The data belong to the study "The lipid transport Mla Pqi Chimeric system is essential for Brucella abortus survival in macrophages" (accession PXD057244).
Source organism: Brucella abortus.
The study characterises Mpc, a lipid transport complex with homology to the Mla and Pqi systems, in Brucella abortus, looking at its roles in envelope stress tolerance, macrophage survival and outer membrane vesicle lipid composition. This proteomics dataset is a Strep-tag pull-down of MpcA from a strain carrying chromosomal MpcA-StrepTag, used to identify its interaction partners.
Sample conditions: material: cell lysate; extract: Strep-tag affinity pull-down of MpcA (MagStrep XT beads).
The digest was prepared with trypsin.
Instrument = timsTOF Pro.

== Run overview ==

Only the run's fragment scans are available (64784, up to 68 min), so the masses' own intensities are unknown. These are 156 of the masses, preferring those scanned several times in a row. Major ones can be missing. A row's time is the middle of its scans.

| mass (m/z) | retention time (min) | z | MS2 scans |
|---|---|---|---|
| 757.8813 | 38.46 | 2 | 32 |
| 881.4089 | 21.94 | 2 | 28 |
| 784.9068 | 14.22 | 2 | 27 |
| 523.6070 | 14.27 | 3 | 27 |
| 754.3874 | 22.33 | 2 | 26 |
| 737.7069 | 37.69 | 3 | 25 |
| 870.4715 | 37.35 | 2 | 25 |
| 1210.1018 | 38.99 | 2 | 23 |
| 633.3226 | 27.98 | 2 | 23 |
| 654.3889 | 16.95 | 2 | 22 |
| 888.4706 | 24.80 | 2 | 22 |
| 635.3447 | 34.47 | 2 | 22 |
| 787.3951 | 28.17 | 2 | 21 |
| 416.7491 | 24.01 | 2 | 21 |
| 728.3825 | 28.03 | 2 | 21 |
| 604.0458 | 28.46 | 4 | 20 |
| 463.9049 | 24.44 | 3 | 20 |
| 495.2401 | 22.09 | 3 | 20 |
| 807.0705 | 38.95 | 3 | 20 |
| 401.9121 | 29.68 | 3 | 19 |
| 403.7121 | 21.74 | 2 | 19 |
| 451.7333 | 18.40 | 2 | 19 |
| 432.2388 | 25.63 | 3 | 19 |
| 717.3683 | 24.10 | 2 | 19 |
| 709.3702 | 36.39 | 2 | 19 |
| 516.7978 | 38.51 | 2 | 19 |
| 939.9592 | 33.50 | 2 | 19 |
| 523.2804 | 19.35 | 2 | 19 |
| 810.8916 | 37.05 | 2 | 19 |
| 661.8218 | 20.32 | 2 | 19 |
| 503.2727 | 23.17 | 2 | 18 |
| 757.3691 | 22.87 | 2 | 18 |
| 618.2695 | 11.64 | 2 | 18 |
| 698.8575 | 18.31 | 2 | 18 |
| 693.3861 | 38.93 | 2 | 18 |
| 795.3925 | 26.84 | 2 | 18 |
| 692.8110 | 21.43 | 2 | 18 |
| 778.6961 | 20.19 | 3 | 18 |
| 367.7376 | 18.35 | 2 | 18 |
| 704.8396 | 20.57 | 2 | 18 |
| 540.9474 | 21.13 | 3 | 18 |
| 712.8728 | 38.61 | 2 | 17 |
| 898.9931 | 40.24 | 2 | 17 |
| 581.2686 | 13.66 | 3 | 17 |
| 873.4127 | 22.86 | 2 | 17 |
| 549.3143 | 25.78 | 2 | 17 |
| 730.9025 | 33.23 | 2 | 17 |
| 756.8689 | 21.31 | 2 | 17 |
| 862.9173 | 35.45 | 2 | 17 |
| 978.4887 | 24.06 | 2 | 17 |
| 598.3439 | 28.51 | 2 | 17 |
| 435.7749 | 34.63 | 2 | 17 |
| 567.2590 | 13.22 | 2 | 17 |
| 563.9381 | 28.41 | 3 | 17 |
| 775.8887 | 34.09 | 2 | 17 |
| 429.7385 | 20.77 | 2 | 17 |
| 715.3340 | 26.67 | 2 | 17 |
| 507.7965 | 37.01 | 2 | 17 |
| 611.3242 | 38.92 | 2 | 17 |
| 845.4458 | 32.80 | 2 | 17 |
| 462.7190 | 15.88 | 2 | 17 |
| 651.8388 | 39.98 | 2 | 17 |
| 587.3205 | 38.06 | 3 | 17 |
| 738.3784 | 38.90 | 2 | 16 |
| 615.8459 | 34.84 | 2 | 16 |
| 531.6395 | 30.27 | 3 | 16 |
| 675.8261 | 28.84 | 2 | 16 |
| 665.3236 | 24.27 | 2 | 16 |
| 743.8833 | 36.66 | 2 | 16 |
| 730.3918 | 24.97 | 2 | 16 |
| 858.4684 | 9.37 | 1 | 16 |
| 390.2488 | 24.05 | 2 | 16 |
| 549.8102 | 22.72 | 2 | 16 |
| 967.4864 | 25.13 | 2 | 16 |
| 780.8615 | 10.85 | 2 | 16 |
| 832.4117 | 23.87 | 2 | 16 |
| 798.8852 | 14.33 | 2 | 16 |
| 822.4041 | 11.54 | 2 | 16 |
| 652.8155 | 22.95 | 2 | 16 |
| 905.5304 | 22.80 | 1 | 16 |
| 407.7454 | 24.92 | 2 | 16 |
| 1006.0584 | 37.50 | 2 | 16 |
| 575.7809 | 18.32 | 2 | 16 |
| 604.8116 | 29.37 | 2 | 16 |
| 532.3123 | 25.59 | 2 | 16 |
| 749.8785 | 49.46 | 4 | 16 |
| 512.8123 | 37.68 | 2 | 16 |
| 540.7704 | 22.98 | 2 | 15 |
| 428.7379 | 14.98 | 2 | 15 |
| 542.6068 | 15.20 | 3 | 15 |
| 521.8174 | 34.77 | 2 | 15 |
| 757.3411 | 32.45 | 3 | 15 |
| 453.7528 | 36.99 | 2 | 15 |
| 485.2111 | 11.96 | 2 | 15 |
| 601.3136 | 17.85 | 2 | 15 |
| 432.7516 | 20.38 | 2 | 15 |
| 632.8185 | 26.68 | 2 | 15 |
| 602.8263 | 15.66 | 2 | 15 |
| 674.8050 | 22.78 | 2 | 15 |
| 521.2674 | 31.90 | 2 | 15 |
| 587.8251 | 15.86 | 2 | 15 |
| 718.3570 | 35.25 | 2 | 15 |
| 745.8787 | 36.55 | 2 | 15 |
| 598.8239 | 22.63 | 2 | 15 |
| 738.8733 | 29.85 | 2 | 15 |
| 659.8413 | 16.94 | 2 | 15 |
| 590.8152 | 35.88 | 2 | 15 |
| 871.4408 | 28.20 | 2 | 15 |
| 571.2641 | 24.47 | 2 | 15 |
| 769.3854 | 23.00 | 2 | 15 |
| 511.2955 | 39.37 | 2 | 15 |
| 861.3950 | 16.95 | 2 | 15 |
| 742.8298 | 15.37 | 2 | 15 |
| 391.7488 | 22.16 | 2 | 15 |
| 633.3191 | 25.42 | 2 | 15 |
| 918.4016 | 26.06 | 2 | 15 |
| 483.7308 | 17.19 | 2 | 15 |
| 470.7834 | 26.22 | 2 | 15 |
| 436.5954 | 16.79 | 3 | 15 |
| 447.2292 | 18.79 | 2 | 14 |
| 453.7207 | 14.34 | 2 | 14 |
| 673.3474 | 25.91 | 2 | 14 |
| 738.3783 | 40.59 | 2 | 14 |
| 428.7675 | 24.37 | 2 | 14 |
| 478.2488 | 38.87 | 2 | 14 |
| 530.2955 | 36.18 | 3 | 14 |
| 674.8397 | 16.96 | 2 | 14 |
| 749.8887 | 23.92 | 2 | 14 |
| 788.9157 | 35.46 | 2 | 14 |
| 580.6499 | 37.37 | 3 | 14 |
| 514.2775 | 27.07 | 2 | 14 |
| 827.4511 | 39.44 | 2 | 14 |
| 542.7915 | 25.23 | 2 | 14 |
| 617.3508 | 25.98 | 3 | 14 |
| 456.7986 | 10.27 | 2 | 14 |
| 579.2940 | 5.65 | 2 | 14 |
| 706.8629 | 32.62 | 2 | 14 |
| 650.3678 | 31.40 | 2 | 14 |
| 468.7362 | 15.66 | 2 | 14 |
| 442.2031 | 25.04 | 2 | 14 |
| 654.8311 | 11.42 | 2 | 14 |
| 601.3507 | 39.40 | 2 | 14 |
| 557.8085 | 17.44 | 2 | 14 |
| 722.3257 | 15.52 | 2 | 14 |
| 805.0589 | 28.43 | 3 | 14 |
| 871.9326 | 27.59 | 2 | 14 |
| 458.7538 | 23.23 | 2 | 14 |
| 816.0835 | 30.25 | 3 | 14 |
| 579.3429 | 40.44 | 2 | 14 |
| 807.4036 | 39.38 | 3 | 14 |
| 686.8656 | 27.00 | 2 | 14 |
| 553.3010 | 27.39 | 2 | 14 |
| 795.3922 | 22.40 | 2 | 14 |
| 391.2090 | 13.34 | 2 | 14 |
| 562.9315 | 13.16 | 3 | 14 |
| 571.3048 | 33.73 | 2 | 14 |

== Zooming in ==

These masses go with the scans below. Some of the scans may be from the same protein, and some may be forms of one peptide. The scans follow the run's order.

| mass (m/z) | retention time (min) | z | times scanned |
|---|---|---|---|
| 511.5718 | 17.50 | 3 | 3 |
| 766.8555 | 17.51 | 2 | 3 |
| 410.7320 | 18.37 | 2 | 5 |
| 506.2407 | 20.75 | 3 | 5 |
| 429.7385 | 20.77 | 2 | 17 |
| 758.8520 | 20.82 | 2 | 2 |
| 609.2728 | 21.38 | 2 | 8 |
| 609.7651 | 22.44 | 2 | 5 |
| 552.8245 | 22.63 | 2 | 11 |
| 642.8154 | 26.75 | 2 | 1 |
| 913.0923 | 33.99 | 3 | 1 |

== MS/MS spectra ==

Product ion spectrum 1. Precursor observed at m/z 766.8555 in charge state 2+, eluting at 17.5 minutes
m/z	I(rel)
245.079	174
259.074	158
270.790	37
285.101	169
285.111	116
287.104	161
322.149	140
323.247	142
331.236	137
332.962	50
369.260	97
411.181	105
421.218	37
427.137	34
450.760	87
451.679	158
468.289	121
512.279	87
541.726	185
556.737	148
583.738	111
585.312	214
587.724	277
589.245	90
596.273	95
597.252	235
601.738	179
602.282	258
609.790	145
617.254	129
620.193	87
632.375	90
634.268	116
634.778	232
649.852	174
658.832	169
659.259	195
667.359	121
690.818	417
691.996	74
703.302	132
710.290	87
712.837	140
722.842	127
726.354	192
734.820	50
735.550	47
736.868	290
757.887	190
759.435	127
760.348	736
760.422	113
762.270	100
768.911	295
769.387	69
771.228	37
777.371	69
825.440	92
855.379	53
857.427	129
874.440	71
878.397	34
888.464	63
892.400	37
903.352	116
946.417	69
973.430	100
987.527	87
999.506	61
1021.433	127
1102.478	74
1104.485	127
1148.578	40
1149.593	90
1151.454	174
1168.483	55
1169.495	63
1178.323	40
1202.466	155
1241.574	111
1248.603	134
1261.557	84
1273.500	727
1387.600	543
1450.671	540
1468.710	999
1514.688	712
First choice: M[+15.9949]HTC[+57.0215]LDQYHALK
Conf.: 0.99
Source protein: Antifreeze protein (BruAb1_0651, Q57EA8)
Fragment matches: 285.101 -> b2; 322.149 -> b3-CH4SO; 331.236 -> y3; 451.679 -> b7^2; 468.289 -> y4; 601.738 -> b9^2; 659.259 -> b5; 710.290 -> b6-CH4SO; 857.427 -> y7-NH3; 874.440 -> y7; 987.527 -> y8; 1202.466 -> b9; 1248.603 -> y10; 1273.500 -> b10

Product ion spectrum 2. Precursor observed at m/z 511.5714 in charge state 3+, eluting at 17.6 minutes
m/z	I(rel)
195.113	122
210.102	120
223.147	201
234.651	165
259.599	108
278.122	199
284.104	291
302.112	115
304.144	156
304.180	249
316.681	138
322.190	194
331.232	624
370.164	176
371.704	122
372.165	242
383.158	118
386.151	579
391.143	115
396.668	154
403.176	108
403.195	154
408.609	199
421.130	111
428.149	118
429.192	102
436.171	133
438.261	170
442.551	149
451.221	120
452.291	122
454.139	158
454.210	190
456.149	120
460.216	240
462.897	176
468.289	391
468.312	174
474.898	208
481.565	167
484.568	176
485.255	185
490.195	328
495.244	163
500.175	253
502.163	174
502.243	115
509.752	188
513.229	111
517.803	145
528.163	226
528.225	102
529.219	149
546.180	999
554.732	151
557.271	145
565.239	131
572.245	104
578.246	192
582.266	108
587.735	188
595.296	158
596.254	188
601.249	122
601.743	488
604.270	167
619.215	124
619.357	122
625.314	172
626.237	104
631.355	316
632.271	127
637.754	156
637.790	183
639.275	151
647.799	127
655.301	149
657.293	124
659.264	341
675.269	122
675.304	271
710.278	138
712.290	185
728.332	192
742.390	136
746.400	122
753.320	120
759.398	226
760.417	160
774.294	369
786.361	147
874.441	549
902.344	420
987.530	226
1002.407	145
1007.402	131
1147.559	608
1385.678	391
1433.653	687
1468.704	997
The same neutral mass as scan 1, in a different charge state and at about the same time. The peaks in common include scan 1's b5, b9^2, y3, y4, y7 and y8.
First choice: M[+15.9949]HTC[+57.0215]LDQYHALK
Conf.: 0.99
Source protein: Antifreeze protein (BruAb1_0651, Q57EA8)
Fragment matches: 234.651 -> y4^2; 322.190 -> int. HAL; 331.232 -> y3; 371.704 -> y6-NH3^2; 372.165 -> int. YHA; 386.151 -> b3; 429.192 -> int. QYH; 468.289 -> y4; 485.255 -> y8-H2O^2; 490.195 -> int. TC[+57.0215]LD; 528.163 -> b4-H2O; 546.180 -> b4; 601.743 -> b9^2; 631.355 -> y5; 659.264 -> b5; 742.390 -> y6-NH3; 774.294 -> b6; 874.441 -> y7; 902.344 -> b7; 987.530 -> y8; 1147.559 -> y9; 1385.678 -> y11

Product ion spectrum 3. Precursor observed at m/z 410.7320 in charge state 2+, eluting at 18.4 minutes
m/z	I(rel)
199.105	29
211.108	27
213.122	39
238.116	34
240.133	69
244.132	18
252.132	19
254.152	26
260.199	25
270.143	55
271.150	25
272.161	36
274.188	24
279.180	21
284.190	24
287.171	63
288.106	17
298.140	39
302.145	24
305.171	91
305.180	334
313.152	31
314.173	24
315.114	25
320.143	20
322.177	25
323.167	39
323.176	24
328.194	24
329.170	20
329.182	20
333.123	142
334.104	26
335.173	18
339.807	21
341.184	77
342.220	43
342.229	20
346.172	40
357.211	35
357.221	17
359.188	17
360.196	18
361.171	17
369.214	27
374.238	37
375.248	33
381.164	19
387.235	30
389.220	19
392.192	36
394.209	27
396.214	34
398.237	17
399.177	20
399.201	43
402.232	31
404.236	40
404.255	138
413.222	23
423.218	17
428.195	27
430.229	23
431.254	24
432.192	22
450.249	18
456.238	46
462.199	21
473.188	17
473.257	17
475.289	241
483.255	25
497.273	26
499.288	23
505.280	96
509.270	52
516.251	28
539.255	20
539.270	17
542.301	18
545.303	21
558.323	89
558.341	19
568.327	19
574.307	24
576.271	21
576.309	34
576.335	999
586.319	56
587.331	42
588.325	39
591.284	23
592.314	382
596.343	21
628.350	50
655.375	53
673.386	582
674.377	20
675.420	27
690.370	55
First choice: FPTAVSAK
Conf.: 0.99
Source protein: Antifreeze protein (BruAb1_0651, Q57EA8)
Fragment matches: 199.105 -> int. PT; 252.132 -> int. PTA-H2O; 270.143 -> int. PTA; 272.161 -> int. TAV; 287.171 -> y3-H2O; 305.180 -> y3; 328.194 -> y7-H2O^2; 329.182 -> int. AVSA; 346.172 -> b3; 369.214 -> int. PTAV; 399.201 -> b4-H2O; 404.255 -> y4; 475.289 -> y5; 558.323 -> y6-H2O; 576.335 -> y6; 655.375 -> y7-H2O; 673.386 -> y7

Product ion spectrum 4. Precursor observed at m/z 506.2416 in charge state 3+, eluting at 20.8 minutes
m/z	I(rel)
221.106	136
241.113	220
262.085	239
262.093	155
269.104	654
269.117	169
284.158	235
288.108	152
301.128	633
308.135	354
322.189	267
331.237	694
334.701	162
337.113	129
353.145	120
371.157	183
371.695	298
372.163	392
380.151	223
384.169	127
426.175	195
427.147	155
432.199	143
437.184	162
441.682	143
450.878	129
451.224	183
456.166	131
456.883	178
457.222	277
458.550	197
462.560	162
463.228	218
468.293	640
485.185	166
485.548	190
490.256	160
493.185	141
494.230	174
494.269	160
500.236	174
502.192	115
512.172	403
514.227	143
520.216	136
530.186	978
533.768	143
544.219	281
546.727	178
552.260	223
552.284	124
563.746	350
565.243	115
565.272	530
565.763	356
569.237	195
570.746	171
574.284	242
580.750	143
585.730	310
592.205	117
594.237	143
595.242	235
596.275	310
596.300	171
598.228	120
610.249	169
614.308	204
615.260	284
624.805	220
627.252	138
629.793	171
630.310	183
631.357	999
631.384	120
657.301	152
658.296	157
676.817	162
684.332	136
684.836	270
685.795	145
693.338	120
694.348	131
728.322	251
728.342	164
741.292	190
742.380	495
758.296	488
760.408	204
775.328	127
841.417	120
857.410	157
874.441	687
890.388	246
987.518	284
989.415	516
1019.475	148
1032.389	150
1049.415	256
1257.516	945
Compared with scan 2, this peptide measures about 15.99 Da lighter. Shared peaks include that scan's y3, y4, y5, y7 and y8. Moved by the same mass: that scan's b4 to 530.186, b6 to 758.296.
First choice: MHTC[+57.0215]LDQYHALK
Conf.: 0.99
Source protein: Antifreeze protein (BruAb1_0651, Q57EA8)
Fragment matches: 241.113 -> a2; 262.085 -> int. TC[+57.0215]; 269.104 -> b2; 301.128 -> int. YH; 322.189 -> int. HAL; 331.237 -> y3; 371.695 -> y6-NH3^2; 462.560 -> y11^3; 468.293 -> y4; 494.269 -> y8^2; 500.236 -> prec-H2O^3; 502.192 -> a4; 512.172 -> b4-H2O; 530.186 -> b4; 565.272 -> y9-H2O^2; 565.763 -> y9-NH3^2; 574.284 -> y9^2; 624.805 -> y10^2; 631.357 -> y5; 684.332 -> y11-H2O^2; 685.795 -> b11^2; 693.338 -> y11^2; 742.380 -> y6-NH3; 758.296 -> b6; 857.410 -> y7-NH3; 874.441 -> y7; 987.518 -> y8; 1032.389 -> b8-NH3; 1049.415 -> b8; 1257.516 -> b10

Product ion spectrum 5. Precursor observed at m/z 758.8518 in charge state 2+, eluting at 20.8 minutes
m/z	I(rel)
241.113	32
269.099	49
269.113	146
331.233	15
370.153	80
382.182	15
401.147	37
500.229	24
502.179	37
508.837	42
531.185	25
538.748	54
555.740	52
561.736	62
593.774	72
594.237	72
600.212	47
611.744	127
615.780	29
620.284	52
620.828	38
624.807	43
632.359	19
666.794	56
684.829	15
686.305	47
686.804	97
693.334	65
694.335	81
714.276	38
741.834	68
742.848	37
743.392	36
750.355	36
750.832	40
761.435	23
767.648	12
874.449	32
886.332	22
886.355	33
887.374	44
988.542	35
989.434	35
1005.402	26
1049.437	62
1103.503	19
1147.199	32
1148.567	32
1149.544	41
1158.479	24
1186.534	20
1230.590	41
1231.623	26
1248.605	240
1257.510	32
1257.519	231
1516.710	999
Same neutral mass as scan 4, in a different charge state and at about the same time. Shared peaks include that scan's b10, y3, y7, y10^2 and y11^2.
First choice: MHTC[+57.0215]LDQYHALK
Conf.: 0.99
Source protein: Antifreeze protein (BruAb1_0651, Q57EA8)
Fragment matches: 241.113 -> a2; 331.233 -> y3; 370.153 -> b3; 624.807 -> y10^2; 684.829 -> y11-NH3^2; 693.334 -> y11^2; 750.355 -> prec-NH3^2; 874.449 -> y7; 886.355 -> b7; 1230.590 -> y10-H2O; 1248.605 -> y10; 1257.510 -> b10; 1516.710 -> prec

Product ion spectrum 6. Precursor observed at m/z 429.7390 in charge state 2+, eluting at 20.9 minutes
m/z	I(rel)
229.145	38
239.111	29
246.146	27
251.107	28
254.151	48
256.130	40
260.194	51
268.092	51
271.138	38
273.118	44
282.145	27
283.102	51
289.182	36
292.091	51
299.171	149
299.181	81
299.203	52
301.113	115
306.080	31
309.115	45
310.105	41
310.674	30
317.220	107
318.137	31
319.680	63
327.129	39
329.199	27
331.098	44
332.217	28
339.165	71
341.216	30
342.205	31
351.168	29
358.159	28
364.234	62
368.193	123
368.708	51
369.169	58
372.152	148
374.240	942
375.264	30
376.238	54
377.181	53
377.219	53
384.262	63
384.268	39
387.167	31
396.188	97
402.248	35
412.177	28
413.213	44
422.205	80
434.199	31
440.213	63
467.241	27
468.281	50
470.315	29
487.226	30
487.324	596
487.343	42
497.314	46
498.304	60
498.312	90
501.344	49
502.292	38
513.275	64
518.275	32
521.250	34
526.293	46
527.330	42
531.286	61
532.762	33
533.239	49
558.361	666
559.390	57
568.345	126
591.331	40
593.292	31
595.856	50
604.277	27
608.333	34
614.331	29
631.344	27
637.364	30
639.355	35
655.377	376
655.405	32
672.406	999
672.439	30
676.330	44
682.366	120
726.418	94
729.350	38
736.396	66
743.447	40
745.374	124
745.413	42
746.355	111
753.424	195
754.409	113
First choice: DANALGGLK
Conf.: 0.99
Source protein: Antifreeze protein (BruAb1_0651, Q57EA8)
Fragment matches: 260.194 -> y2; 273.118 -> a3; 283.102 -> b3-H2O; 299.171 -> int. NAL; 301.113 -> b3; 317.220 -> y3; 341.216 -> int. LGGL; 372.152 -> b4; 374.240 -> y4; 487.324 -> y5; 558.361 -> y6; 655.377 -> y7-NH3; 672.406 -> y7; 726.418 -> y8-NH3; 743.447 -> y8

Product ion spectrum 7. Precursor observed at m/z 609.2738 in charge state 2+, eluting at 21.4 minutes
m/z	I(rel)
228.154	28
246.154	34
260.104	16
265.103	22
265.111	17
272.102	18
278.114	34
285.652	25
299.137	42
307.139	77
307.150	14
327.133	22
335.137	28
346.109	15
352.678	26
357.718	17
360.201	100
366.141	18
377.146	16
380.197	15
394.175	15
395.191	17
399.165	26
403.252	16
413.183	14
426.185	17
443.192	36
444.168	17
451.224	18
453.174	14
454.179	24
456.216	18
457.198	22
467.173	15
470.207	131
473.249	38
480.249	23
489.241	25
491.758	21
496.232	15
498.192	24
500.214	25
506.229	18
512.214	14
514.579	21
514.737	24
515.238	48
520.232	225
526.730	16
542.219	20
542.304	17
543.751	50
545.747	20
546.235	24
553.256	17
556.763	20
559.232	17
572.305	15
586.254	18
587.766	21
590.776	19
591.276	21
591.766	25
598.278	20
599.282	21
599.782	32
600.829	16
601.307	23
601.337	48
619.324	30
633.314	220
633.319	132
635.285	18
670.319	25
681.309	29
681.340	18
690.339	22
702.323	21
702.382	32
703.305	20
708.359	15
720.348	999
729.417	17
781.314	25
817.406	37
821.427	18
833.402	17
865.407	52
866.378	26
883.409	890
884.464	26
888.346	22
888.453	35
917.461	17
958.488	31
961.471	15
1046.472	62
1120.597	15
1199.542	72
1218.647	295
First choice: GGGYYSLC[+57.0215]NAR
Conf.: 0.99
Source protein: Antifreeze protein (BruAb1_0651, Q57EA8)
Fragment matches: 246.154 -> y2; 278.114 -> int. GGY; 299.137 -> int. YY-CO; 307.139 -> a4; 327.133 -> int. YY; 335.137 -> b4; 360.201 -> y3; 470.207 -> a5; 498.192 -> b5; 514.737 -> y8-H2O^2; 520.232 -> y4; 633.314 -> y5; 702.323 -> y6-H2O; 703.305 -> y6-NH3; 720.348 -> y6; 865.407 -> y7-H2O; 866.378 -> y7-NH3; 883.409 -> y7; 1046.472 -> y8

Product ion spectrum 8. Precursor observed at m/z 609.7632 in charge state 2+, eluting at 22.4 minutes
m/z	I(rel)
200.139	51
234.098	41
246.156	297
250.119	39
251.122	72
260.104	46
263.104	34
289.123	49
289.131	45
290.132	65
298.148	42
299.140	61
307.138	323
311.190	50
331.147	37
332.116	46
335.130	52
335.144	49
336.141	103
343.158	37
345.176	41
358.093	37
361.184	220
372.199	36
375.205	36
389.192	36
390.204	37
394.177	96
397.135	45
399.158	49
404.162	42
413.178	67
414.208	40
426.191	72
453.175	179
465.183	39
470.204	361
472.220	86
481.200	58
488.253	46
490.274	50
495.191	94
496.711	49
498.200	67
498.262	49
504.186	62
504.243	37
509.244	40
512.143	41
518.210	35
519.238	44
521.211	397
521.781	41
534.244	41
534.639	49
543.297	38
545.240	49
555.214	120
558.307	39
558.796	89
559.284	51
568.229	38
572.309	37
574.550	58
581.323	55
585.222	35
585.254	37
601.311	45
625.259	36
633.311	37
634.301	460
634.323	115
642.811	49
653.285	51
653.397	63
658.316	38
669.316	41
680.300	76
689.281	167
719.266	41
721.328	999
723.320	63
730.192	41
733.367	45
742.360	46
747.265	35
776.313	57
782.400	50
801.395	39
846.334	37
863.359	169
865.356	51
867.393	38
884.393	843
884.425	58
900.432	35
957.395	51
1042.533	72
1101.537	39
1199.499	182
Compared with scan 7, the neutral mass is about 0.98 Da heavier. Recurring here: that scan's b4, b5 and y2. Moved by the same mass: scan 7's y3 to 361.184, y4 to 521.211, y5 to 634.301, y6 to 721.328, y7 to 884.393.
First choice: GGGYYSLC[+57.0215]N[+0.9840]AR
Conf.: 0.99
Source protein: Antifreeze protein (BruAb1_0651, Q57EA8)
Fragment matches: 246.156 -> y2; 307.138 -> a4; 335.130 -> b4; 361.184 -> y3; 470.204 -> a5; 498.200 -> b5; 504.186 -> y4-NH3; 521.211 -> y4; 585.222 -> b6; 634.301 -> y5; 680.300 -> b7-H2O; 721.328 -> y6; 884.393 -> y7

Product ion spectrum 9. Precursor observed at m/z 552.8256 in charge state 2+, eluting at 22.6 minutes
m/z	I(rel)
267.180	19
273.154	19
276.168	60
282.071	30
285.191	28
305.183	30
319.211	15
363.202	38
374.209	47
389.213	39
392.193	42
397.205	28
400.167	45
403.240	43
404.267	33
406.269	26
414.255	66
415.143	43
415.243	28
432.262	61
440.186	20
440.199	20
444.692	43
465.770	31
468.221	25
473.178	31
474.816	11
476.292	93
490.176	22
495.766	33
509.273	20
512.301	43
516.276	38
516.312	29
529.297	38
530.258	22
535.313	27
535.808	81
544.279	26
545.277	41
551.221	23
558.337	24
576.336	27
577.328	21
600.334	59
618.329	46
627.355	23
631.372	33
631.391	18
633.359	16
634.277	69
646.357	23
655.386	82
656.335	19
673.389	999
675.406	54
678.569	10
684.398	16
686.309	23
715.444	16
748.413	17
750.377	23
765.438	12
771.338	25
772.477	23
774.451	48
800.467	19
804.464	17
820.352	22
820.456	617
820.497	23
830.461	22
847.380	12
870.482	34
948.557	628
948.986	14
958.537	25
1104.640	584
Relative to scan 3, the neutral mass is about 284.19 Da heavier. Shared peaks include scan 3's y3, y6 and y7.
First choice: GVKFPTAVSAK
Conf.: 0.99
Source protein: Antifreeze protein (BruAb1_0651, Q57EA8)
Fragment matches: 267.180 -> b3-H2O; 285.191 -> b3; 305.183 -> y3; 404.267 -> a4; 414.255 -> b4-H2O; 432.262 -> b4; 465.770 -> y9-H2O^2; 576.336 -> y6; 655.386 -> y7-H2O; 673.389 -> y7; 772.477 -> a8; 800.467 -> b8; 820.456 -> y8; 870.482 -> b9-NH3; 948.557 -> y9; 958.537 -> b10; 1104.640 -> prec

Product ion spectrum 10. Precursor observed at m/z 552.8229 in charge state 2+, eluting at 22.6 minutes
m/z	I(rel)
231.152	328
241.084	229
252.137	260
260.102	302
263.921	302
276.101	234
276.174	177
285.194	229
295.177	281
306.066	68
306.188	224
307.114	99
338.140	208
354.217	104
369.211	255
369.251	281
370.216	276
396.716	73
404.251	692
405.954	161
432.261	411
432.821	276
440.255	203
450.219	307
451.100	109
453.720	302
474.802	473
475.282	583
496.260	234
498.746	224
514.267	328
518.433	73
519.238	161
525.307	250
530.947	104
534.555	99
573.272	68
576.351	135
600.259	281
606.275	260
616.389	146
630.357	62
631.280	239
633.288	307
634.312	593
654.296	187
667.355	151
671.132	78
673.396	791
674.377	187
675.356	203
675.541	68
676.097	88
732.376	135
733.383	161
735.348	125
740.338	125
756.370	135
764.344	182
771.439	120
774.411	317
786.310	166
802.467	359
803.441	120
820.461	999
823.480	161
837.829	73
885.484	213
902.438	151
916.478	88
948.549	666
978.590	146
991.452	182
The same precursor as scan 9 and at about the same time. Recurring here: scan 9's b3, b4, y7, y8 and y9.
First choice: GVKFPTAVSAK
Conf.: 0.99
Source protein: Antifreeze protein (BruAb1_0651, Q57EA8)
Fragment matches: 285.194 -> b3; 369.211 -> int. PTAV; 404.251 -> y4; 432.261 -> b4; 475.282 -> y5; 630.357 -> b6; 673.396 -> y7; 803.441 -> y8-NH3; 820.461 -> y8; 948.549 -> y9

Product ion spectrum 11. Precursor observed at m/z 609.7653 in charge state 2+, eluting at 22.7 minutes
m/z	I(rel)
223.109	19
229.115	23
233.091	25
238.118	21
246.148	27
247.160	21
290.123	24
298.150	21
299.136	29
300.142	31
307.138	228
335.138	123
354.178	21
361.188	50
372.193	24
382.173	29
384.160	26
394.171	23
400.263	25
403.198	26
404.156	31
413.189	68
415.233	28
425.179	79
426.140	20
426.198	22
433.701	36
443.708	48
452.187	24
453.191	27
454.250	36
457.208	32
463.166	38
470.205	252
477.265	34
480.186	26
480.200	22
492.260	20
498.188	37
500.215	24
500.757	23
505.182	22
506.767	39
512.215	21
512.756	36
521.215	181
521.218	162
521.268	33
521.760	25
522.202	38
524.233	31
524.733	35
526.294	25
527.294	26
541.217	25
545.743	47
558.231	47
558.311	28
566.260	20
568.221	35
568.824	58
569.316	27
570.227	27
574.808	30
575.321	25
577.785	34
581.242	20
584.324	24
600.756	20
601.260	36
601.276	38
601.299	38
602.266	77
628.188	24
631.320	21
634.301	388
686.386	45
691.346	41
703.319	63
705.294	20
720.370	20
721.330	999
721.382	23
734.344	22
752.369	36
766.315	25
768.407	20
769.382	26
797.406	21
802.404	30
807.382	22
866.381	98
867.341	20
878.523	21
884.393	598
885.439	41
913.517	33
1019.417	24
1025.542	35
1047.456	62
The same precursor as scan 8 and at about the same time. Shared peaks include scan 8's b4, y3, y4, y5, y6 and y7.
First choice: GGGYYSLC[+57.0215]N[+0.9840]AR
Conf.: 0.95
Source protein: Antifreeze protein (BruAb1_0651, Q57EA8)
Fragment matches: 307.138 -> a4; 335.138 -> b4; 361.188 -> y3; 433.701 -> y7-H2O^2; 480.186 -> b5-H2O; 521.215 -> y4; 524.233 -> y8^2; 524.733 -> y8^2 13C; 600.756 -> prec-H2O^2; 601.260 -> prec-NH3^2; 634.301 -> y5; 703.319 -> y6-H2O; 721.330 -> y6; 866.381 -> y7-H2O; 884.393 -> y7; 1047.456 -> y8

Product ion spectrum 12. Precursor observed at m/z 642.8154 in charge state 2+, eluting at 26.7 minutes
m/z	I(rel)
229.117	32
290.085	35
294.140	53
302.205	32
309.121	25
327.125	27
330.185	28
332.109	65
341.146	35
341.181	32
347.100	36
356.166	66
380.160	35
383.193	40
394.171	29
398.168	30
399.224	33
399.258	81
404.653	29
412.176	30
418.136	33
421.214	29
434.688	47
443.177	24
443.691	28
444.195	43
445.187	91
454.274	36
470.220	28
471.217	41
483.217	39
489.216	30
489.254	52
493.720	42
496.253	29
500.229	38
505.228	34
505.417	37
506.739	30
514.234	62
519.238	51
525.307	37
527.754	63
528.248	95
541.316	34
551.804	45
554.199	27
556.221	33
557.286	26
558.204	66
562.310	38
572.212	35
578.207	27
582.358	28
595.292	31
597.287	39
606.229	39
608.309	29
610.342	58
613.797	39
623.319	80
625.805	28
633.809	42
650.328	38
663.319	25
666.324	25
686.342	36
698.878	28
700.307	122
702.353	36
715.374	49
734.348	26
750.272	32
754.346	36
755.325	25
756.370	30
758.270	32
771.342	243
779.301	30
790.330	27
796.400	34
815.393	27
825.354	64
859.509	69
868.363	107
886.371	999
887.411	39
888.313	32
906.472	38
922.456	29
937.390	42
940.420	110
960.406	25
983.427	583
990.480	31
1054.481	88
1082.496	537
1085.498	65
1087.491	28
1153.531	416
First choice: KAEC[+57.0215]GPGADPVAL
Conf.: 0.99
Source protein: Antifreeze protein (BruAb1_0651, Q57EA8)
Fragment matches: 302.205 -> y3; 341.146 -> int. PGAD; 347.100 -> int. EC[+57.0215]G; 383.193 -> int. ADPV; 399.258 -> y4; 418.136 -> int. AEC[+57.0215]G; 434.688 -> b9-H2O^2; 443.691 -> b9^2; 483.217 -> b10-H2O^2; 489.216 -> b4; 633.809 -> prec-H2O^2; 700.307 -> b7; 771.342 -> b8; 868.363 -> b9-H2O; 886.371 -> b9; 983.427 -> b10; 1082.496 -> b11; 1085.498 -> y11; 1153.531 -> b12

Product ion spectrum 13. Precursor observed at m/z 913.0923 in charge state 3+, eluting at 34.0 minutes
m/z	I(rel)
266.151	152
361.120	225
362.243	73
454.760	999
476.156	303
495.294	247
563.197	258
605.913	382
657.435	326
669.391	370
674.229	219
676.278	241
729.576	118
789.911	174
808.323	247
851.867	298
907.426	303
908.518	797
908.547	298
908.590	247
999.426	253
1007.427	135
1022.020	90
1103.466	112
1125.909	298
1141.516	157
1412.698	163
First choice: AEC[+57.0215]GPGADPVALSTDGDSEPAAPSVAAPK
Conf.: 0.60
Source protein: Antifreeze protein (BruAb1_0651, Q57EA8), if the peptide is right
Fragment matches: 361.120 -> b3; 454.760 -> y10^2; 669.391 -> y7; 907.426 -> prec-NH3^3; 908.518 -> y10; 1007.427 -> b11-H2O

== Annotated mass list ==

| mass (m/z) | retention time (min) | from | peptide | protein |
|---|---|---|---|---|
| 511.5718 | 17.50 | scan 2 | M[+15.9949]HTC[+57.0215]LDQYHALK | Antifreeze protein (Q57EA8) |
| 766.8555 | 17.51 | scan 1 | M[+15.9949]HTC[+57.0215]LDQYHALK | Antifreeze protein (Q57EA8) |
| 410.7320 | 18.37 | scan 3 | FPTAVSAK | Antifreeze protein (Q57EA8) |
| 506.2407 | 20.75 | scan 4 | MHTC[+57.0215]LDQYHALK | Antifreeze protein (Q57EA8) |
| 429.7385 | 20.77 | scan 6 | DANALGGLK | Antifreeze protein (Q57EA8) |
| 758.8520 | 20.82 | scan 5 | MHTC[+57.0215]LDQYHALK | Antifreeze protein (Q57EA8) |
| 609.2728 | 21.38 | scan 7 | GGGYYSLC[+57.0215]NAR | Antifreeze protein (Q57EA8) |
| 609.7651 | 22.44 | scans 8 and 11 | GGGYYSLC[+57.0215]N[+0.9840]AR | Antifreeze protein (Q57EA8) |
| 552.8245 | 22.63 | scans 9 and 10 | GVKFPTAVSAK | Antifreeze protein (Q57EA8) |
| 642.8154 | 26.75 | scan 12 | KAEC[+57.0215]GPGADPVAL | Antifreeze protein (Q57EA8) |
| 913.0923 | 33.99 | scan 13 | AEC[+57.0215]GPGADPVALSTDGDSEPAAPSVAAPK (uncertain) | Antifreeze protein (Q57EA8), if the peptide is right |

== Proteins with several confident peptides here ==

- Scans 1, 2, 3, 4, 5, 6, 7, 8, 9, 10, 11 and 12: 6 peptides of Antifreeze protein (BruAb1_0651, Q57EA8). These scans cover residues 125-137, 155-165, 176-196 and 201-211 of its 216 residues. Scan 13 may belong here too.